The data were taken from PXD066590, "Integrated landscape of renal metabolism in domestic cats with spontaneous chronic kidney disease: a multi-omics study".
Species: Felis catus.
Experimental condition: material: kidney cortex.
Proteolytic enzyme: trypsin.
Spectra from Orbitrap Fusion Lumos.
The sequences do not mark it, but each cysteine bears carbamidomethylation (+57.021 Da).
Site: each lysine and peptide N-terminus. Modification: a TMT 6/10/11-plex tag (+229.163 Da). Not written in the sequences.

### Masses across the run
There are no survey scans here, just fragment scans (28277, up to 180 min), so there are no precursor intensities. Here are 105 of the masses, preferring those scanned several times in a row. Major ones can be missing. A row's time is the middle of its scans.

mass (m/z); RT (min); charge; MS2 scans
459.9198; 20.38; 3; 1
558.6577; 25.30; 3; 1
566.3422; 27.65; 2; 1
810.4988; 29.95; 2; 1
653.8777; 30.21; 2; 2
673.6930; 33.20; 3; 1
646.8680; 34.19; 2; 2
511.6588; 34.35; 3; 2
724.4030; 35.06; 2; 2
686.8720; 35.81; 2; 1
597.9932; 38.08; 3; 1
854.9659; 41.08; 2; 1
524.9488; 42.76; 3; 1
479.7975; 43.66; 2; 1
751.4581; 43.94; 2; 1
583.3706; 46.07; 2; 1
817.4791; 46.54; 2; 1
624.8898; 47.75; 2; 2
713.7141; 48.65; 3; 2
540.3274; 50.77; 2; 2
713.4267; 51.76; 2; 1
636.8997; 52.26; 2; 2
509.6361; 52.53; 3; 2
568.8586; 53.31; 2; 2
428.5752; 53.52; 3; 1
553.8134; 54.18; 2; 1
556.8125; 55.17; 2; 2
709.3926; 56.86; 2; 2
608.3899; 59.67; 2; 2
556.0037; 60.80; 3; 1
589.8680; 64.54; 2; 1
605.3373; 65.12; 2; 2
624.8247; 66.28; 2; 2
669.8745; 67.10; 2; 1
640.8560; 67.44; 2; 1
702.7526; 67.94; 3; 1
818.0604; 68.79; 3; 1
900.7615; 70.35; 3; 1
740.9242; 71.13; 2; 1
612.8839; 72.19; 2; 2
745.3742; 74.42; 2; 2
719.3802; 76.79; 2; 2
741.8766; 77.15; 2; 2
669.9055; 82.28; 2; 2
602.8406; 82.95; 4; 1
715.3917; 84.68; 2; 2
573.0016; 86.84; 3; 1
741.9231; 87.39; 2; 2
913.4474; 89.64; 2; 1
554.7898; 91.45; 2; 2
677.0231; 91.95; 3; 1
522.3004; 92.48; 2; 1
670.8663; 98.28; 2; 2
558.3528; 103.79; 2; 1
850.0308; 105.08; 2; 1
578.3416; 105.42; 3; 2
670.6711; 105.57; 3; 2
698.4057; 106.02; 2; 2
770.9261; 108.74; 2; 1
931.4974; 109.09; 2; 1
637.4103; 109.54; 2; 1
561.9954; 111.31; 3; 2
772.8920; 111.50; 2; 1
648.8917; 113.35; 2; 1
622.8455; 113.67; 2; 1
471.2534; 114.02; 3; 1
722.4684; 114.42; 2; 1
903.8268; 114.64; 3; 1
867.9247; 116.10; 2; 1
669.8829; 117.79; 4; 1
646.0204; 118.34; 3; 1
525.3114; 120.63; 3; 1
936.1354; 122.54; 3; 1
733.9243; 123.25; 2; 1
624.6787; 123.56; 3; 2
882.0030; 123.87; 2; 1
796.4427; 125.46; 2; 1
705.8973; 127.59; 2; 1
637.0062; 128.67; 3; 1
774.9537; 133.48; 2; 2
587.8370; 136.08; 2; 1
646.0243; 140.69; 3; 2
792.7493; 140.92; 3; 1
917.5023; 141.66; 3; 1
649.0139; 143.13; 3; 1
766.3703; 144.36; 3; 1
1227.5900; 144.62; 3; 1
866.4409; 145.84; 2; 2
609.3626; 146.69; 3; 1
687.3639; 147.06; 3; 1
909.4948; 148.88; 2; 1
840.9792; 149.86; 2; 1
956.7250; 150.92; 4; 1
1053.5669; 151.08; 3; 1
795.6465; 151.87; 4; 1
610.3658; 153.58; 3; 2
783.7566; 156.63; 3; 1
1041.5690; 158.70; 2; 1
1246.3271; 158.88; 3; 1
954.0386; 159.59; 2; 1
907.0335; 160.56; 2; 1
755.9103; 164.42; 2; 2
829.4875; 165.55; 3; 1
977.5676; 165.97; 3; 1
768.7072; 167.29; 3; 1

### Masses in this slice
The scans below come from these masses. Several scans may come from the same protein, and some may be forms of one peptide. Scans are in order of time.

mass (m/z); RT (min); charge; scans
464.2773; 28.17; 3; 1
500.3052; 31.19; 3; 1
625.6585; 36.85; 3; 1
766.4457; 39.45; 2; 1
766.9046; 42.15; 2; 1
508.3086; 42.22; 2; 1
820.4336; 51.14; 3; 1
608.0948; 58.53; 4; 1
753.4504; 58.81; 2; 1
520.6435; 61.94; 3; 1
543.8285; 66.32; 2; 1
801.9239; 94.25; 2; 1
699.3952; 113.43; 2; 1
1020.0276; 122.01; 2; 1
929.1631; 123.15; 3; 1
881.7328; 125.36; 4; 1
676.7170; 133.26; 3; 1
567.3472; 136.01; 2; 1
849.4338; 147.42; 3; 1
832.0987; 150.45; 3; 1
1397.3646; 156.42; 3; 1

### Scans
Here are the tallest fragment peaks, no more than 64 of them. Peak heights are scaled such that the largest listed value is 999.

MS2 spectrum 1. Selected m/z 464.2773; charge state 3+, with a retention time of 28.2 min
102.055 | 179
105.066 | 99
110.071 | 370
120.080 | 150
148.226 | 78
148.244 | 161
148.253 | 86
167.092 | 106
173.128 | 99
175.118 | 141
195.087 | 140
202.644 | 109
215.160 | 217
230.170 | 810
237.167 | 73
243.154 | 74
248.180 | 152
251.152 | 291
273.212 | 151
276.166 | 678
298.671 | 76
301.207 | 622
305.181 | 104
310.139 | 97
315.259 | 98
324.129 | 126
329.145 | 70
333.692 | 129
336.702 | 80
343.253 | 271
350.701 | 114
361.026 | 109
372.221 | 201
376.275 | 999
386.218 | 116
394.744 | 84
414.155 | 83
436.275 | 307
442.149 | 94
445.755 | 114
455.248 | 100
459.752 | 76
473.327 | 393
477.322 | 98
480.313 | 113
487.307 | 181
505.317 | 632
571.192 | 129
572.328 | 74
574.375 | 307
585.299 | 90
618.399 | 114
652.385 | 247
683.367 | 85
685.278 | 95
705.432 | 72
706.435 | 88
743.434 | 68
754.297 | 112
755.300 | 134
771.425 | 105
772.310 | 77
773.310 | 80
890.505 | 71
Explained peaks: [(120.08, "immonium F"), (230.17, "cleaved tag"), (237.17, "y2++"), (251.15, "b2++"), (350.70, "b4++"), (376.28, "y1"), (386.22, "b5++"), (459.75, "b6++"), (473.33, "y2"), (683.37, "b4-NH3"), (743.43, "a5"), (771.43, "b5")]
Suggested sequence: RDAQAFPK
Match confidence: almost certain

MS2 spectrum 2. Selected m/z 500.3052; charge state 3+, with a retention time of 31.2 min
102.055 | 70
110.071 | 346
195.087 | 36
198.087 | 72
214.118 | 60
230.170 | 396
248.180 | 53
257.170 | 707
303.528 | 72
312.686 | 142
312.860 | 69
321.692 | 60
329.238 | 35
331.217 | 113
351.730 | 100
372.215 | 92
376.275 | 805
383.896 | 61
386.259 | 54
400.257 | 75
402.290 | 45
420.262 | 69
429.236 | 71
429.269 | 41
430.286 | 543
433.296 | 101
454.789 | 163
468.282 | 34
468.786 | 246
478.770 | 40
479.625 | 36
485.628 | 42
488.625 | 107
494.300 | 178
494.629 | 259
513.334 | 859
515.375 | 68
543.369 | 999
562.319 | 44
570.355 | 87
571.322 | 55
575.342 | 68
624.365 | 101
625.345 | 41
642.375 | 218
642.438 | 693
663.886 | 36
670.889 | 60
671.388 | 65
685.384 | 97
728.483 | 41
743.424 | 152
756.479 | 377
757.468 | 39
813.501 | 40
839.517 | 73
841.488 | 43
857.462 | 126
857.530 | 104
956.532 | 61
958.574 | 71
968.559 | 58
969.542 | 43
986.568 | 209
Explained peaks: [(102.06, "immonium E"), (110.07, "immonium H"), (214.12, "int(VN)"), (230.17, "cleaved tag"), (257.17, "y2++"), (312.69, "y3-H2O++"), (321.69, "y3++"), (331.22, "b1"), (372.22, "y4++"), (376.28, "y1"), (402.29, "a2"), (429.24, "y5++"), (430.29, "b2"), (478.77, "y6++"), (494.30, "p-H2O+++"), (494.63, "p-NH3+++"), (513.33, "y2"), (515.38, "a3"), (543.37, "b3"), (562.32, "b8++"), (624.37, "y3-H2O"), (625.35, "y3-NH3"), (642.38, "y3"), (642.44, "b4"), (728.48, "a5"), (743.42, "y4"), (756.48, "b5"), (839.52, "b6-H2O"), (857.46, "y5"), (857.53, "b6"), (956.53, "y6"), (958.57, "a7"), (968.56, "b7-H2O"), (969.54, "b7-NH3"), (986.57, "b7")]
Suggested sequence: TVIVNTEHK
Match confidence: almost certain

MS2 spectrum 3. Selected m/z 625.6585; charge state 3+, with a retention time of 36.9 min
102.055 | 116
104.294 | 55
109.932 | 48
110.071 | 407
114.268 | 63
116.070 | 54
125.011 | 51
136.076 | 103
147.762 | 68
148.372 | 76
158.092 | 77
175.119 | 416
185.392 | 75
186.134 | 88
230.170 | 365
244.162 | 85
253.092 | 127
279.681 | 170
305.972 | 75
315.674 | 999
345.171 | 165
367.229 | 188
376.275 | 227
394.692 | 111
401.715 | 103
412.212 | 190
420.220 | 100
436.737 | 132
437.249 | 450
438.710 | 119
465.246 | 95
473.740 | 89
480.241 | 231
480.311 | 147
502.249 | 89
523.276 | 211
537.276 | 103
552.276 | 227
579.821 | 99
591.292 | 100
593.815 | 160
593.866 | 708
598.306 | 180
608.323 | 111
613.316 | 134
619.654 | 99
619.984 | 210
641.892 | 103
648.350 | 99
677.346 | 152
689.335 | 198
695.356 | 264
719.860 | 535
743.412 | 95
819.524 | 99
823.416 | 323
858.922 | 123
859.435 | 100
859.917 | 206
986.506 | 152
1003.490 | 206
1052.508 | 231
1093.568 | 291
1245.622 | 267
Explained peaks: [(102.06, "immonium E"), (110.07, "immonium H"), (136.08, "immonium Y"), (158.09, "y1-NH3"), (175.12, "y1"), (230.17, "cleaved tag"), (253.09, "int(HD)"), (315.67, "b3++"), (345.17, "y5++"), (401.72, "y6++"), (420.22, "y3-NH3"), (436.74, "b5++"), (437.25, "y3"), (465.25, "b6++"), (473.74, "y8++"), (502.25, "y9++"), (537.28, "b8++"), (552.28, "y4"), (593.82, "b9++"), (613.32, "b3-NH3"), (619.65, "p-H2O+++"), (619.98, "p-NH3+++"), (689.34, "y5"), (719.86, "b11++"), (986.51, "b7"), (1003.49, "y9"), (1245.62, "y11")]
Suggested sequence: REDLEGGSLHDYVR
Match confidence: almost certain

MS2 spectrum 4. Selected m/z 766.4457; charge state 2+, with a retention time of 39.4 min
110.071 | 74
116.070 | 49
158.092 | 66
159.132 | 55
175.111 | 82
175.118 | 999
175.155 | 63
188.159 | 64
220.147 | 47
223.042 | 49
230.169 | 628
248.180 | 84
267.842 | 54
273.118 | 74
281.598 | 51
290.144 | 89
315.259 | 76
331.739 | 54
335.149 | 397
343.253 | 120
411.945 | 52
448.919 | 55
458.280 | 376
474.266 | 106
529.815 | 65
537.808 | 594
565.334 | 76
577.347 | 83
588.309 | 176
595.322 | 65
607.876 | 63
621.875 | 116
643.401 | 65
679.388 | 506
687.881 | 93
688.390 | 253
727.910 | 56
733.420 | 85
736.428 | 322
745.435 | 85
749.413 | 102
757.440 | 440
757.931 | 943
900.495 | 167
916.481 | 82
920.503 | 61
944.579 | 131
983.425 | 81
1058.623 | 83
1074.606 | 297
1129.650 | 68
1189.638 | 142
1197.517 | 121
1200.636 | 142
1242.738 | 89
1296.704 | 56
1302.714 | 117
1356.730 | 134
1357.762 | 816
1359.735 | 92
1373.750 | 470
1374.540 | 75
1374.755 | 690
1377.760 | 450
Explained peaks: [(158.09, "y1-NH3"), (175.12, "y1"), (230.17, "cleaved tag"), (273.12, "y2-NH3"), (290.14, "y2"), (315.26, "a1"), (343.25, "b1"), (458.28, "b2"), (474.27, "y4"), (529.82, "b5++"), (537.81, "y7++"), (565.33, "b6++"), (588.31, "y5"), (595.32, "y8++"), (621.88, "b7++"), (679.39, "b8++"), (757.44, "p-H2O++"), (757.93, "p-NH3++"), (944.58, "b4"), (1058.62, "b5"), (1074.61, "y7"), (1129.65, "b6"), (1189.64, "y8"), (1242.74, "b7"), (1357.76, "b8")]
Suggested sequence: LDKENALDR
Match confidence: about even
Not ruled out: LDKENAIDR [about even]
The I/L forms fit the peaks equally well.

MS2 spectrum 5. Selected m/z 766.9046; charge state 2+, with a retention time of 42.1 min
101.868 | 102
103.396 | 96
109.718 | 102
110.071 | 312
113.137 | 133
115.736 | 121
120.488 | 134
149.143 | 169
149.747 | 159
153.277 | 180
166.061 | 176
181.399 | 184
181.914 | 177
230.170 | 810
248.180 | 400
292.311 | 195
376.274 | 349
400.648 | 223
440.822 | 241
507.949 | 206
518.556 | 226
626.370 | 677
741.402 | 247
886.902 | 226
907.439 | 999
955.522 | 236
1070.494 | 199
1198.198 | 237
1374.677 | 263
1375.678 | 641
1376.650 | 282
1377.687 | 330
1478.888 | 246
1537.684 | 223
Explained peaks: [(230.17, "cleaved tag"), (376.27, "y1"), (626.37, "y3"), (741.40, "y4"), (907.44, "b6"), (955.52, "y6"), (1070.49, "b7")]
Suggested sequence: STCTIN(+0.98)YSK
Match confidence: almost certain

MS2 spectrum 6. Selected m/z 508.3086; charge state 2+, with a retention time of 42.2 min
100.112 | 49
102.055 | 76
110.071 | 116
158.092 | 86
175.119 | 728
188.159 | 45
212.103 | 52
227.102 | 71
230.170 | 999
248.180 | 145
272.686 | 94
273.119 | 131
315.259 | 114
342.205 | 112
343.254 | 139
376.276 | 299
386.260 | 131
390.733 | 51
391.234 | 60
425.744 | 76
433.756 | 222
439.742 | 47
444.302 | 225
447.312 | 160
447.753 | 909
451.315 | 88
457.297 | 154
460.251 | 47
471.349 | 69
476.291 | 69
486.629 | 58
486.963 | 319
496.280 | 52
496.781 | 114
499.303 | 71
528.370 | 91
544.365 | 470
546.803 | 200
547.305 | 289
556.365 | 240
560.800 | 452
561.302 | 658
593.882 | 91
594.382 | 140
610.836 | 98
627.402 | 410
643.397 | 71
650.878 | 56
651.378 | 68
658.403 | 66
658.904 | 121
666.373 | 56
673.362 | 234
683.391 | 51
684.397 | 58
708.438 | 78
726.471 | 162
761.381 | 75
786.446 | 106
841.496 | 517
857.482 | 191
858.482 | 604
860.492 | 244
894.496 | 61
Explained peaks: [(158.09, "y1-NH3"), (175.12, "y1"), (230.17, "cleaved tag"), (273.12, "y2-NH3"), (315.26, "a1"), (343.25, "b1"), (457.30, "b2"), (460.25, "y4"), (499.30, "p-H2O++"), (528.37, "a3"), (556.37, "b3"), (627.40, "b4"), (673.36, "y6"), (726.47, "b5"), (841.50, "b6")]
Suggested sequence: INVAVDR
Match confidence: almost certain

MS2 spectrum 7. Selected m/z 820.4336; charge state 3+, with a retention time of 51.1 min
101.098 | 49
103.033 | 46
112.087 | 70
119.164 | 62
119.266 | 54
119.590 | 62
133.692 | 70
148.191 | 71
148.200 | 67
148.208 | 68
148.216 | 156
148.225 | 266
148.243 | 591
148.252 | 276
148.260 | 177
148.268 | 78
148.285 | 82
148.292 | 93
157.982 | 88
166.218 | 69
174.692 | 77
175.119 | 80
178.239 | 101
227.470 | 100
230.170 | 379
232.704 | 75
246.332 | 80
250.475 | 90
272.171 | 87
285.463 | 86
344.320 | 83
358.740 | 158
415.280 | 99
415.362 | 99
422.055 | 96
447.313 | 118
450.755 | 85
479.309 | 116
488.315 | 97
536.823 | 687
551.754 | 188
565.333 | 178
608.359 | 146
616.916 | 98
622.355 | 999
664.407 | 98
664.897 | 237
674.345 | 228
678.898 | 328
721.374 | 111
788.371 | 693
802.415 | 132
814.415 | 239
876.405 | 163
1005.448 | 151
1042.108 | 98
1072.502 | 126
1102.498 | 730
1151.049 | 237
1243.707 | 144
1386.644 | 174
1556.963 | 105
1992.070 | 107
Explained peaks: [(112.09, "immonium R-NH3"), (175.12, "y1"), (230.17, "cleaved tag"), (272.17, "y2"), (358.74, "b2++"), (415.28, "b3++"), (479.31, "b4++"), (536.82, "b5++"), (551.75, "y10++"), (565.33, "b6++"), (622.36, "b7++"), (674.35, "y6"), (678.90, "b8++"), (814.42, "p-NH3+++"), (876.41, "y8"), (1005.45, "y9"), (1102.50, "y10"), (1243.71, "b7"), (1386.64, "y13")]
Suggested sequence: KEIQN(+0.98)GNLPESDSESVPR at M+1
Match confidence: highly likely

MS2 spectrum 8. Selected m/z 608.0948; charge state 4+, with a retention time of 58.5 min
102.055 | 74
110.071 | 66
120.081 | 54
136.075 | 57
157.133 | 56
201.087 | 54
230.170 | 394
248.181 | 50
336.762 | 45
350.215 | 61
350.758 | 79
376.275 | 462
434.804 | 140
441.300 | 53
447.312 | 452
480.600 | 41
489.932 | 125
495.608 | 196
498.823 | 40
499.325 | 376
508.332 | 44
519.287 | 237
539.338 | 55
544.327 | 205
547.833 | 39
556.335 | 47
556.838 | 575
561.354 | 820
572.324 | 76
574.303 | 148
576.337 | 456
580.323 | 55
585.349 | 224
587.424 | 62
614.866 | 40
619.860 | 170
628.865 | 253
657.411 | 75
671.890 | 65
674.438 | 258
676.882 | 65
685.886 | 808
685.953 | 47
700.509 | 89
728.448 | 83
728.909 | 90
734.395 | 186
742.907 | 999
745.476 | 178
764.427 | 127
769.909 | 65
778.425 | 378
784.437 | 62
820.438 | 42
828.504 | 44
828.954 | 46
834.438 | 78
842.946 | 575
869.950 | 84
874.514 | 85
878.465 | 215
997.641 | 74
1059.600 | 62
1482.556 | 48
Explained peaks: [(102.06, "immonium E"), (201.09, "int(AE)"), (230.17, "cleaved tag"), (350.76, "b2++"), (376.28, "y1"), (434.80, "b4++"), (447.31, "y2"), (499.33, "b5++"), (544.33, "y3-NH3"), (547.83, "b6-H2O++"), (556.84, "b6++"), (561.35, "y3"), (576.34, "b7-H2O++"), (585.35, "b7++"), (587.42, "b1"), (619.86, "b8-H2O++"), (628.87, "b8++"), (657.41, "y4-NH3"), (674.44, "y4"), (676.88, "b9-H2O++"), (685.89, "b9++"), (700.51, "b2"), (728.45, "y5-NH3"), (734.40, "b10-NH3++"), (742.91, "b10++"), (745.48, "y5"), (769.91, "b11-NH3++"), (778.43, "b11++"), (834.44, "b12-NH3++"), (842.95, "b12++"), (869.95, "b13-NH3++"), (874.51, "y6"), (878.47, "b13++"), (997.64, "b5"), (1059.60, "y8")]
Suggested sequence: KLPAEN(+0.98)GSNNAEALNAK
Match confidence: almost certain

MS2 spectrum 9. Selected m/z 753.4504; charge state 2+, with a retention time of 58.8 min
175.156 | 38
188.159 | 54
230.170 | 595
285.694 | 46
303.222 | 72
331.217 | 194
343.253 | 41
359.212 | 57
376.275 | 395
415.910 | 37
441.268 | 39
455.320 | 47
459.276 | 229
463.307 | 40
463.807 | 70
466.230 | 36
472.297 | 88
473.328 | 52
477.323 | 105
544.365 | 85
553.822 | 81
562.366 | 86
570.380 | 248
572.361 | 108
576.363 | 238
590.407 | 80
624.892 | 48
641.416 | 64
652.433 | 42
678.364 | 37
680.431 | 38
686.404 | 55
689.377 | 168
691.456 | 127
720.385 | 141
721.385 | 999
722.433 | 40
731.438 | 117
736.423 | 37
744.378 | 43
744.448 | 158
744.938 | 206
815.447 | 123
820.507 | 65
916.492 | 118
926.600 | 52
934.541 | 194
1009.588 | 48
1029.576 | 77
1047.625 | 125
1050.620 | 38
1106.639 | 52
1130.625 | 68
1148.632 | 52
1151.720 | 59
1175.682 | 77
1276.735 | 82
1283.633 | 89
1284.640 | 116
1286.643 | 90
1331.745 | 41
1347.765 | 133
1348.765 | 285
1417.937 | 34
Explained peaks: [(230.17, "cleaved tag"), (303.22, "a1"), (331.22, "b1"), (376.28, "y1"), (441.27, "b2-H2O"), (459.28, "b2"), (477.32, "y2"), (544.37, "a3"), (572.36, "b3"), (590.41, "y3"), (686.40, "b4"), (691.46, "y4"), (744.45, "p-H2O++"), (744.94, "p-NH3++"), (815.45, "b5"), (916.49, "b6"), (934.54, "y6"), (1029.58, "b7"), (1047.63, "y7"), (1130.63, "b8"), (1175.68, "y8")]
Suggested sequence: TQLNETLTK
Match confidence: almost certain
Probably mixed in: LEPKPQPPAAEAPPK/3 at m/z 753.12, with b2 472.30, y2 473.33, y3 570.38, y4 641.42, y8 1009.59, y9 1106.64, b6 1151.72, y11 1331.75

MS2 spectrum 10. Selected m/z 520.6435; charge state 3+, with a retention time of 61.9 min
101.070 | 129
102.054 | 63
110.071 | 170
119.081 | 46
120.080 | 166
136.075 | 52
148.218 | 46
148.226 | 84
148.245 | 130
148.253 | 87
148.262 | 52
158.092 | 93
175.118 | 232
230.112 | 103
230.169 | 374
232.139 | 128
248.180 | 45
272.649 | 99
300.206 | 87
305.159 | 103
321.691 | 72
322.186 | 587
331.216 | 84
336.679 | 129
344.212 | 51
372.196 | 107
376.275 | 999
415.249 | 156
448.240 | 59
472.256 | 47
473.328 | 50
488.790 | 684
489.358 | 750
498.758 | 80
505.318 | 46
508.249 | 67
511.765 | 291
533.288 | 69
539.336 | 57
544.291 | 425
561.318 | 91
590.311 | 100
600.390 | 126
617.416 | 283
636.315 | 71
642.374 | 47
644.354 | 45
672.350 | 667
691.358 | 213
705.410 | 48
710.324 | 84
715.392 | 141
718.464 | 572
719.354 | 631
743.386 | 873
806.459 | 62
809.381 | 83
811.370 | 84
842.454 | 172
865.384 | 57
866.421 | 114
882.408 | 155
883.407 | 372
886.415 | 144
Explained peaks: [(101.07, "immonium Q"), (102.05, "immonium E"), (230.11, "int(TQ)"), (230.17, "cleaved tag"), (344.21, "b1"), (376.28, "y1"), (415.25, "b2"), (489.36, "y2"), (544.29, "b3"), (600.39, "y3-NH3"), (617.42, "y3"), (644.35, "a4"), (672.35, "b4"), (715.39, "a5"), (718.46, "y4"), (743.39, "b5"), (842.45, "b6")]
Suggested sequence: NAEQAVTQLK
Match confidence: almost certain

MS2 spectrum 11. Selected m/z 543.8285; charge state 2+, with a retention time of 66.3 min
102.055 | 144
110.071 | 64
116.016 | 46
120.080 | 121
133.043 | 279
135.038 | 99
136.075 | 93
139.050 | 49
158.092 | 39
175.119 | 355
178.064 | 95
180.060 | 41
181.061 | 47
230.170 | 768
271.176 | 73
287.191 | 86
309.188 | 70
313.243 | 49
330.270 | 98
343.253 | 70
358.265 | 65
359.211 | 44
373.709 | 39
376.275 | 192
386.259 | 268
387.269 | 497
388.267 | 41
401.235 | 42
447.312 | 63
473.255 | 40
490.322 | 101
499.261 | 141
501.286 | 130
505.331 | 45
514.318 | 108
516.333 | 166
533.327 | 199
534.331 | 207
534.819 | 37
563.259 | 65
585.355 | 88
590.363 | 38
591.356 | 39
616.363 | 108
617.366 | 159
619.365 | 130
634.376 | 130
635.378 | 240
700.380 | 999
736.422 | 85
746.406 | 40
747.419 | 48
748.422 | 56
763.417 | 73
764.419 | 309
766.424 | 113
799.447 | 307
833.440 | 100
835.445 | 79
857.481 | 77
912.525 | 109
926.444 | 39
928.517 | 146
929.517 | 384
Explained peaks: none made
Suggested sequence: unassigned

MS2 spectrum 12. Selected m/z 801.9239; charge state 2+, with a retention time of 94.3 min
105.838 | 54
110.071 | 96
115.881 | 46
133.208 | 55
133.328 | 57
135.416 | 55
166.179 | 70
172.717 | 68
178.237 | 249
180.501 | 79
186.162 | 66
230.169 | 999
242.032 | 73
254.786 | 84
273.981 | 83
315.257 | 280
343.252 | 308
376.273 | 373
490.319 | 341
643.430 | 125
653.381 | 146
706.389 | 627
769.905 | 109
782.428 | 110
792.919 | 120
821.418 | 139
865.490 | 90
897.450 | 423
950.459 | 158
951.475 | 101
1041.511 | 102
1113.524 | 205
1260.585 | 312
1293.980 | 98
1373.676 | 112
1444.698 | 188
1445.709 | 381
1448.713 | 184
Explained peaks: [(230.17, "cleaved tag"), (315.26, "a1"), (343.25, "b1"), (376.27, "y1"), (490.32, "b2"), (653.38, "b3"), (706.39, "y5"), (782.43, "b4"), (792.92, "p-H2O++"), (821.42, "y6"), (897.45, "b5"), (950.46, "y7"), (1041.51, "b7"), (1113.52, "y8"), (1260.59, "y9")]
Suggested sequence: LFYEDGSGEK
Match confidence: almost certain

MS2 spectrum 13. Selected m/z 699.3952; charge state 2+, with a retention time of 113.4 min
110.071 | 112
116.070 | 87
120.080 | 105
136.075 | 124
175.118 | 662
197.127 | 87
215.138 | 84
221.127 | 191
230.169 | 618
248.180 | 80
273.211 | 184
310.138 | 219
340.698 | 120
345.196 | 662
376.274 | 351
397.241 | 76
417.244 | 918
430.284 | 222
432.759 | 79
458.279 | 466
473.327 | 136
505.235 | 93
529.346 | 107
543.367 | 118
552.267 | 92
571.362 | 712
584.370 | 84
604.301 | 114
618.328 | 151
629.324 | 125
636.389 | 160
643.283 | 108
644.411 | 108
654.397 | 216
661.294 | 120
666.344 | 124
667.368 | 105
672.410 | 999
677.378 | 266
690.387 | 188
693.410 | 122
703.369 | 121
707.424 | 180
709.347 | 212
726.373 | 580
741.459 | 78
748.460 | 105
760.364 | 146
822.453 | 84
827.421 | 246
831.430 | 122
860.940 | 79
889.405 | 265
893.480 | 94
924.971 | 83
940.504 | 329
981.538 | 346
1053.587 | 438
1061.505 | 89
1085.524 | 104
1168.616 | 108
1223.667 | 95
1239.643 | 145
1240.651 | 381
Explained peaks: [(175.12, "y1"), (197.13, "int(LT-H2O)"), (215.14, "int(LT)"), (230.17, "cleaved tag"), (310.14, "int(PPD)"), (345.20, "b1"), (417.24, "y3"), (430.28, "a2"), (458.28, "b2"), (543.37, "a3"), (552.27, "int(PPDLE)"), (571.36, "b3"), (629.32, "y5"), (644.41, "a4"), (654.40, "b4-H2O"), (672.41, "b4"), (690.39, "p-H2O++"), (709.35, "y6-NH3"), (726.37, "y6"), (827.42, "y7"), (940.50, "y8"), (981.54, "b7"), (1053.59, "y9"), (1223.67, "b9")]
Suggested sequence: DILTPPDLER
Match confidence: almost certain

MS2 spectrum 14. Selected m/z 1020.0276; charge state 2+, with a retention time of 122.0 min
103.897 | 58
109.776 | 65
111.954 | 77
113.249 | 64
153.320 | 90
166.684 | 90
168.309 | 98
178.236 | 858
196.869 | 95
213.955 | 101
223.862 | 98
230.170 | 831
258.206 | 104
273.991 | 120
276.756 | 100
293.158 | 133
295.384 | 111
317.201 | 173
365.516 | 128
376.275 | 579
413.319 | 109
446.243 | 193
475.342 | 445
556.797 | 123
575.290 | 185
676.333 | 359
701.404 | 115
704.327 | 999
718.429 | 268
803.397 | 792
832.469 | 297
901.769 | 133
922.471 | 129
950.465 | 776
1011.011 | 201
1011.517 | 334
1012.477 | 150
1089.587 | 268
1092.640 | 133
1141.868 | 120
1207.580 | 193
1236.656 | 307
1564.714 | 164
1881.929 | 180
Explained peaks: [(230.17, "cleaved tag"), (317.20, "b1"), (376.28, "y1"), (446.24, "b2"), (475.34, "y2"), (575.29, "b3"), (676.33, "a4"), (701.40, "y4-NH3"), (704.33, "b4"), (718.43, "y4"), (803.40, "b5"), (832.47, "y5"), (922.47, "a6"), (950.47, "b6"), (1011.01, "p-H2O++"), (1011.52, "p-NH3++"), (1089.59, "y7"), (1207.58, "b8"), (1236.66, "y8"), (1564.71, "b11")]
Suggested sequence: SEEEVFAWNNEVK
Match confidence: almost certain

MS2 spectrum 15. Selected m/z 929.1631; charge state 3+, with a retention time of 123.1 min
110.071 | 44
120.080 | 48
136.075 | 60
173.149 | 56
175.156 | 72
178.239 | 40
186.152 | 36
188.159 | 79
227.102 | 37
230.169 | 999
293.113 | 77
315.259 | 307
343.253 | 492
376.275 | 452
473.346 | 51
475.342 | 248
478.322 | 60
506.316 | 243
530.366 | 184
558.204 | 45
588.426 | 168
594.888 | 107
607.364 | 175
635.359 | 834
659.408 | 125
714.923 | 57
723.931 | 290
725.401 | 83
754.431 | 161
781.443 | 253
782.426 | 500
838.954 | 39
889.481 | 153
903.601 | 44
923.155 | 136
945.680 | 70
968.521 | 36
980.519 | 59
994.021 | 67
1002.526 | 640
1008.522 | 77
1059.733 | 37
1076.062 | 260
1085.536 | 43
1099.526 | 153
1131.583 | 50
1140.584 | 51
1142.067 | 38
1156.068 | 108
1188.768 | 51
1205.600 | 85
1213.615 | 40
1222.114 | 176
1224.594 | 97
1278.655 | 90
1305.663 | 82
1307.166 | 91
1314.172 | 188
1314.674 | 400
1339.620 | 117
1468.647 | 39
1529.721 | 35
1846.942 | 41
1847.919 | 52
Explained peaks: [(120.08, "immonium F"), (136.08, "immonium Y"), (227.10, "int(PE)"), (230.17, "cleaved tag"), (293.11, "int(YE)"), (315.26, "a1"), (343.25, "b1"), (376.28, "y1"), (473.35, "y4++"), (475.34, "y2"), (478.32, "a2"), (506.32, "b2"), (530.37, "y5++"), (558.20, "int(PETDD)"), (588.43, "y3"), (594.89, "y6++"), (607.36, "a3"), (635.36, "b3"), (659.41, "y7++"), (714.92, "y8-H2O++"), (723.93, "y8++"), (754.43, "a4"), (781.44, "y9++"), (782.43, "b4"), (838.95, "y10++"), (889.48, "y11++"), (923.16, "p-H2O+++"), (945.68, "y4"), (980.52, "a6"), (994.02, "y13-NH3++"), (1002.53, "y13++"), (1008.52, "b6"), (1059.73, "y5"), (1076.06, "y14++"), (1099.53, "b14++"), (1131.58, "y15-H2O++"), (1140.58, "y15++"), (1156.07, "b15++"), (1188.77, "y6"), (1205.60, "b16++"), (1222.11, "y16++"), (1224.59, "b8"), (1339.62, "b9")]
Suggested sequence: IYEFPETDDEEENKLVK
Match confidence: almost certain

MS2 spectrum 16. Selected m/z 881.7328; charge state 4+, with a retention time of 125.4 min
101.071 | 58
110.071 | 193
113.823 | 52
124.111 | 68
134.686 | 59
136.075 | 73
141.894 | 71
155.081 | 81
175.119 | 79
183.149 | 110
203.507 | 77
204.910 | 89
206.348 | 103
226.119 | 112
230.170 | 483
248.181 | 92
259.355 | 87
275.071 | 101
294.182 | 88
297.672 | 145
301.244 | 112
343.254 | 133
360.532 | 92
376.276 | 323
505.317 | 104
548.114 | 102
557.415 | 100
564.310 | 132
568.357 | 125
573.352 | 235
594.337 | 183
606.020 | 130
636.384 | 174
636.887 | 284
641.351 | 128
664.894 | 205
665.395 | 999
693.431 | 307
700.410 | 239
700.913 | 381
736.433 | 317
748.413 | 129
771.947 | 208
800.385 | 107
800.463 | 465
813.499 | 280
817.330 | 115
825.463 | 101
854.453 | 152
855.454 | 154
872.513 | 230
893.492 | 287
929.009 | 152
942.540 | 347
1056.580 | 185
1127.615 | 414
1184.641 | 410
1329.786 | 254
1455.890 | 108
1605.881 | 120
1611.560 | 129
Explained peaks: [(155.08, "int(GP)"), (226.12, "int(AGP)"), (230.17, "cleaved tag"), (376.28, "y1"), (505.32, "y2"), (573.35, "y6++"), (665.40, "y8++"), (700.41, "b4"), (700.91, "y9++"), (736.43, "y10++"), (748.41, "y19+++"), (771.95, "y11++"), (800.46, "y12++"), (813.50, "b5"), (893.49, "y14++"), (929.01, "y15++"), (942.54, "b6"), (1056.58, "b7"), (1127.62, "b8"), (1184.64, "b9"), (1329.79, "y8")]
Suggested sequence: EIEVLENAGPLTTAAGEGAAAPSPAKDEK
Match confidence: almost certain

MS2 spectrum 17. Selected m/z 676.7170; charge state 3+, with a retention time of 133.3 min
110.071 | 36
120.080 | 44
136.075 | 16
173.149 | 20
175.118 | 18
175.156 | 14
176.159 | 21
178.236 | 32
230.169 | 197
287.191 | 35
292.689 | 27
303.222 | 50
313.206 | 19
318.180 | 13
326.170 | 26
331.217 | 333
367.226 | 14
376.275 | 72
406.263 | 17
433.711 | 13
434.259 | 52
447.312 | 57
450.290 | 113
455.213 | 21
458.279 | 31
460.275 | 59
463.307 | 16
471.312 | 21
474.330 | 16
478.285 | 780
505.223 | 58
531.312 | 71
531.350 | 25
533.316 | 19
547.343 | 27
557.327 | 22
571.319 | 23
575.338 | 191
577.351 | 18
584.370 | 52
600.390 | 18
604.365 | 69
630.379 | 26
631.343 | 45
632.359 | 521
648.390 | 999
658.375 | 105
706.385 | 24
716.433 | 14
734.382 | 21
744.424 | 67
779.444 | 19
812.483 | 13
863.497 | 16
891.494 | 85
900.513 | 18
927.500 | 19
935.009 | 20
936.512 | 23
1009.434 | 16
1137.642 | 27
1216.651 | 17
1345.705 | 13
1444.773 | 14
Explained peaks: [(110.07, "immonium H"), (120.08, "immonium F"), (230.17, "cleaved tag"), (292.69, "y3++"), (376.28, "y1"), (447.31, "y2"), (471.31, "b3"), (584.37, "y3"), (631.34, "b4"), (716.43, "a5"), (744.42, "b5"), (812.48, "y5"), (863.50, "a6"), (891.49, "b6"), (927.50, "y6"), (1137.64, "y8"), (1216.65, "b9"), (1345.71, "b10"), (1444.77, "b11")]
Suggested sequence: AGLCLFPLDEVHAK
Match confidence: highly likely

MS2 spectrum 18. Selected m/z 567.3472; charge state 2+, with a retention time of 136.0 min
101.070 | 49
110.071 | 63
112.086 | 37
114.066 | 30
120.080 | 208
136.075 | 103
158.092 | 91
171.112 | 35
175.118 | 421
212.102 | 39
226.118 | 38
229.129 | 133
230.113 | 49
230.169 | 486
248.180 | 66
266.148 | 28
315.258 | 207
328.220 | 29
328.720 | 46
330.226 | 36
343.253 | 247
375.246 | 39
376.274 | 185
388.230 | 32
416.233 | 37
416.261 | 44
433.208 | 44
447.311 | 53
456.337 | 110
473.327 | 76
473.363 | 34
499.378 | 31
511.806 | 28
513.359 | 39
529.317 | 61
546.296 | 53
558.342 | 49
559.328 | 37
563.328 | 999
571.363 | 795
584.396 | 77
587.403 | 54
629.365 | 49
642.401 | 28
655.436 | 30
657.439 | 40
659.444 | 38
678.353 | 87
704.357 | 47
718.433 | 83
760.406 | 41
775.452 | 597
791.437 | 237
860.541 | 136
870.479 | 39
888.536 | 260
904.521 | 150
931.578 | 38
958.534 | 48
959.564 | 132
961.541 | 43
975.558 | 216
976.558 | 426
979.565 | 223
Explained peaks: [(112.09, "immonium R-NH3"), (120.08, "immonium F"), (158.09, "y1-NH3"), (171.11, "int(GL)"), (175.12, "y1"), (229.13, "y2-NH3"), (230.17, "cleaved tag"), (315.26, "a1"), (343.25, "b1"), (416.26, "y4"), (433.21, "int(IDFG)"), (456.34, "b2"), (546.30, "y5-NH3"), (558.34, "p-H2O++"), (563.33, "y5"), (571.36, "b3"), (678.35, "y6"), (718.43, "b4"), (775.45, "b5"), (791.44, "y7"), (860.54, "a6"), (888.54, "b6"), (931.58, "a7"), (959.56, "b7")]
Suggested sequence: LIDFGLAR
Match confidence: more likely than not
Not ruled out: ILDFGLAR [less likely]
The I/L forms fit the peaks equally well.

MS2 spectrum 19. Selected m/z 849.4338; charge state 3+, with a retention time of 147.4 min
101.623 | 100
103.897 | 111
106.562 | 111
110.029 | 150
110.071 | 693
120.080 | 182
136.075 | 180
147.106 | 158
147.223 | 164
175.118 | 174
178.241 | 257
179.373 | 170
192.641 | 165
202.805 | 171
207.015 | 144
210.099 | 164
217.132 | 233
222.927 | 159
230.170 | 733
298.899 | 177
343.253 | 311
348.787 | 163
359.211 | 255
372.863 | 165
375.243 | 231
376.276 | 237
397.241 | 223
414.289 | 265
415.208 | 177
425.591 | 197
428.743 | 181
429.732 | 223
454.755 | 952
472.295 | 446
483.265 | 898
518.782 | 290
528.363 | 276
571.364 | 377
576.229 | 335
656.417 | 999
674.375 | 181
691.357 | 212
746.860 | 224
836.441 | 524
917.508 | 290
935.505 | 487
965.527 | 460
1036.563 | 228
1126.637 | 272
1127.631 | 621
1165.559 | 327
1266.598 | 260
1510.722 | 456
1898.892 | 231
Explained peaks: [(110.07, "immonium H"), (120.08, "immonium F"), (136.08, "immonium Y"), (175.12, "y1"), (230.17, "cleaved tag"), (343.25, "b1"), (397.24, "b5++"), (414.29, "b2"), (415.21, "y3-NH3"), (454.76, "b6++"), (483.27, "b7++"), (518.78, "b8++"), (576.23, "int(PFTDD)"), (656.42, "b4"), (691.36, "b11++"), (746.86, "y13-H2O++"), (836.44, "y7"), (935.51, "y8"), (965.53, "b7"), (1036.56, "b8"), (1165.56, "y10"), (1266.60, "y11"), (1510.72, "y13")]
Suggested sequence: LALEHDGAPFTDDVYGLAWAR
Match confidence: almost certain

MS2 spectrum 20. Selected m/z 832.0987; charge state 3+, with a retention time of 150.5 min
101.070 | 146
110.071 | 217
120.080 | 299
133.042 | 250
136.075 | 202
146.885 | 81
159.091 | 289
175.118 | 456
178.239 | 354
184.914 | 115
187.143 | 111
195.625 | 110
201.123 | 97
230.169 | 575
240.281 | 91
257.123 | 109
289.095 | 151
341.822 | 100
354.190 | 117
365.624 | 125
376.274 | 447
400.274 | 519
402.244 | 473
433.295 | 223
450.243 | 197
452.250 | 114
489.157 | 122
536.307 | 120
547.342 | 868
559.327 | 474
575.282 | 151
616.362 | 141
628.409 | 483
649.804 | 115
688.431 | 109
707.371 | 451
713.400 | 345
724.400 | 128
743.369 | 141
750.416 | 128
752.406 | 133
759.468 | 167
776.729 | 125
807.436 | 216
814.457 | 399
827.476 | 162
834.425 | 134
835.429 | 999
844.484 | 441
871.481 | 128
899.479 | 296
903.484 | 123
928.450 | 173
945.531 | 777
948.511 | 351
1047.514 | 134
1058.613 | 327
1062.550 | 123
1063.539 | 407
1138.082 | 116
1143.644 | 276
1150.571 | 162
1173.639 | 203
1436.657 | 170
Explained peaks: [(101.07, "immonium Q"), (120.08, "immonium F"), (133.04, "immonium C(cam)"), (175.12, "y1"), (230.17, "cleaved tag"), (289.10, "int(CQ)"), (400.27, "b2"), (402.24, "y3"), (547.34, "b3"), (628.41, "y5"), (707.37, "b4"), (807.44, "a5"), (835.43, "b5"), (844.48, "y7"), (945.53, "y8"), (948.51, "b6"), (1058.61, "y9"), (1063.54, "b7"), (1150.57, "b8"), (1173.64, "y10"), (1436.66, "b11")]
Suggested sequence: GIFCQIDSGNDLTTDLIVQR
Match confidence: almost certain

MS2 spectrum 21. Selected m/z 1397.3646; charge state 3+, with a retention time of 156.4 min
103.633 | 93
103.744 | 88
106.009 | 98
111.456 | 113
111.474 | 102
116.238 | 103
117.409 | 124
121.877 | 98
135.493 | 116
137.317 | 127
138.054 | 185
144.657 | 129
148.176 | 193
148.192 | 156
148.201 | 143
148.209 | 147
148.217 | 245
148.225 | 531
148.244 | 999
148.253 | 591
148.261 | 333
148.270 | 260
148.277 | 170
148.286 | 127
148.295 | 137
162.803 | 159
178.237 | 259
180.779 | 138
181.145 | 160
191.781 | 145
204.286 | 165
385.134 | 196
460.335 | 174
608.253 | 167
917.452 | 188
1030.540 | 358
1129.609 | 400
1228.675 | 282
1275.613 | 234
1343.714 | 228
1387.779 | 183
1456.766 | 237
Explained peaks: [(385.13, "int(GPDD)"), (917.45, "b6"), (1030.54, "b7"), (1129.61, "b8"), (1228.68, "b9"), (1275.61, "y9"), (1343.71, "b10")]
Suggested sequence: TPEVTCLVVDLGPDDSNVQITWFVDNTEMHTAK
Match confidence: about even

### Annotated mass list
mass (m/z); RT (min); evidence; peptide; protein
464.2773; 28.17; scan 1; RDAQAFPK; PYROXD2
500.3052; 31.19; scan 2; TVIVNTEHK; MYLK
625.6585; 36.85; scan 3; REDLEGGSLHDYVR; AIG1-type G domain-containing protein (A0ABI8AA77)
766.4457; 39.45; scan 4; LDKENALDR (I or L uncertain); TPM1
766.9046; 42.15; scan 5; STCTIN(+0.98)YSK; ALDH7A1
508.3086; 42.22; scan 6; INVAVDR; PYROXD2
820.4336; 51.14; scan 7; KEIQN(+0.98)GNLPESDSESVPR at M+1; KTN1
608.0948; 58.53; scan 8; KLPAEN(+0.98)GSNNAEALNAK; MYLK
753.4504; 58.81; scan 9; TQLNETLTK; KTN1
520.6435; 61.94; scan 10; NAEQAVTQLK; KTN1
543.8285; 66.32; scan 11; unknown; -
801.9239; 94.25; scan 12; LFYEDGSGEK; UBA7
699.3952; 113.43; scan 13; DILTPPDLER; PYROXD2
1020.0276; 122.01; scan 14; SEEEVFAWNNEVK; ALDH7A1
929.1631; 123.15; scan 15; IYEFPETDDEEENKLVK; SEPTIN7
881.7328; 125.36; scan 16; EIEVLENAGPLTTAAGEGAAAPSPAKDEK; PALM
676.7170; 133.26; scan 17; AGLCLFPLDEVHAK; UBA7
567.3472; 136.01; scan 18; LIDFGLAR (I or L uncertain); MYLK
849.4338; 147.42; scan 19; LALEHDGAPFTDDVYGLAWAR; AIG1-type G domain-containing protein (A0ABI8AA77)
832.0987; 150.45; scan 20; GIFCQIDSGNDLTTDLIVQR; PCYT2
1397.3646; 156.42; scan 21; TPEVTCLVVDLGPDDSNVQITWFVDNTEMHTAK (uncertain); IgG constant region (A0A291NHE9), if the peptide is right

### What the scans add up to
- Scans 1, 6 and 13: 3 peptides of Pyridine nucleotide-disulfide oxidoreductase domain-containing protein 2 (PYROXD2, A0ABI7YAR8). These scans cover residues 154-161, 377-383 and 502-511 of its 581 residues.
- Scans 2, 8 and 18: 3 peptides of Myosin light chain kinase, smooth muscle (MYLK, A0ABI7XTJ0). These scans cover residues 1001-1017, 1582-1590 and 1734-1741 of its 2047 residues.
- Scans 3 and 19: 2 peptides of AIG1-type G domain-containing protein (LOC101094088, A0ABI8AA77). These scans cover residues 216-229 and 273-293 of its 362 residues.
- Scans 5 and 14: 2 peptides of aldehyde dehydrogenase (NAD(+)) (ALDH7A1, A0ABI7ZXA3). These scans cover residues 515-527 and 595-603 of its 614 residues.
- Scans 7, 9 and 10: 3 peptides of Ribosome receptor lysine/proline rich domain-containing protein (KTN1, A0ABI7YLP5). These scans cover residues 65-82, 478-487 and 1237-1245 of its 1330 residues.
- Scans 12 and 17: 2 peptides of Sema domain-containing protein (UBA7, A0ABI7ZKW7). These scans cover residues 169-178 and 347-360 of its 1878 residues.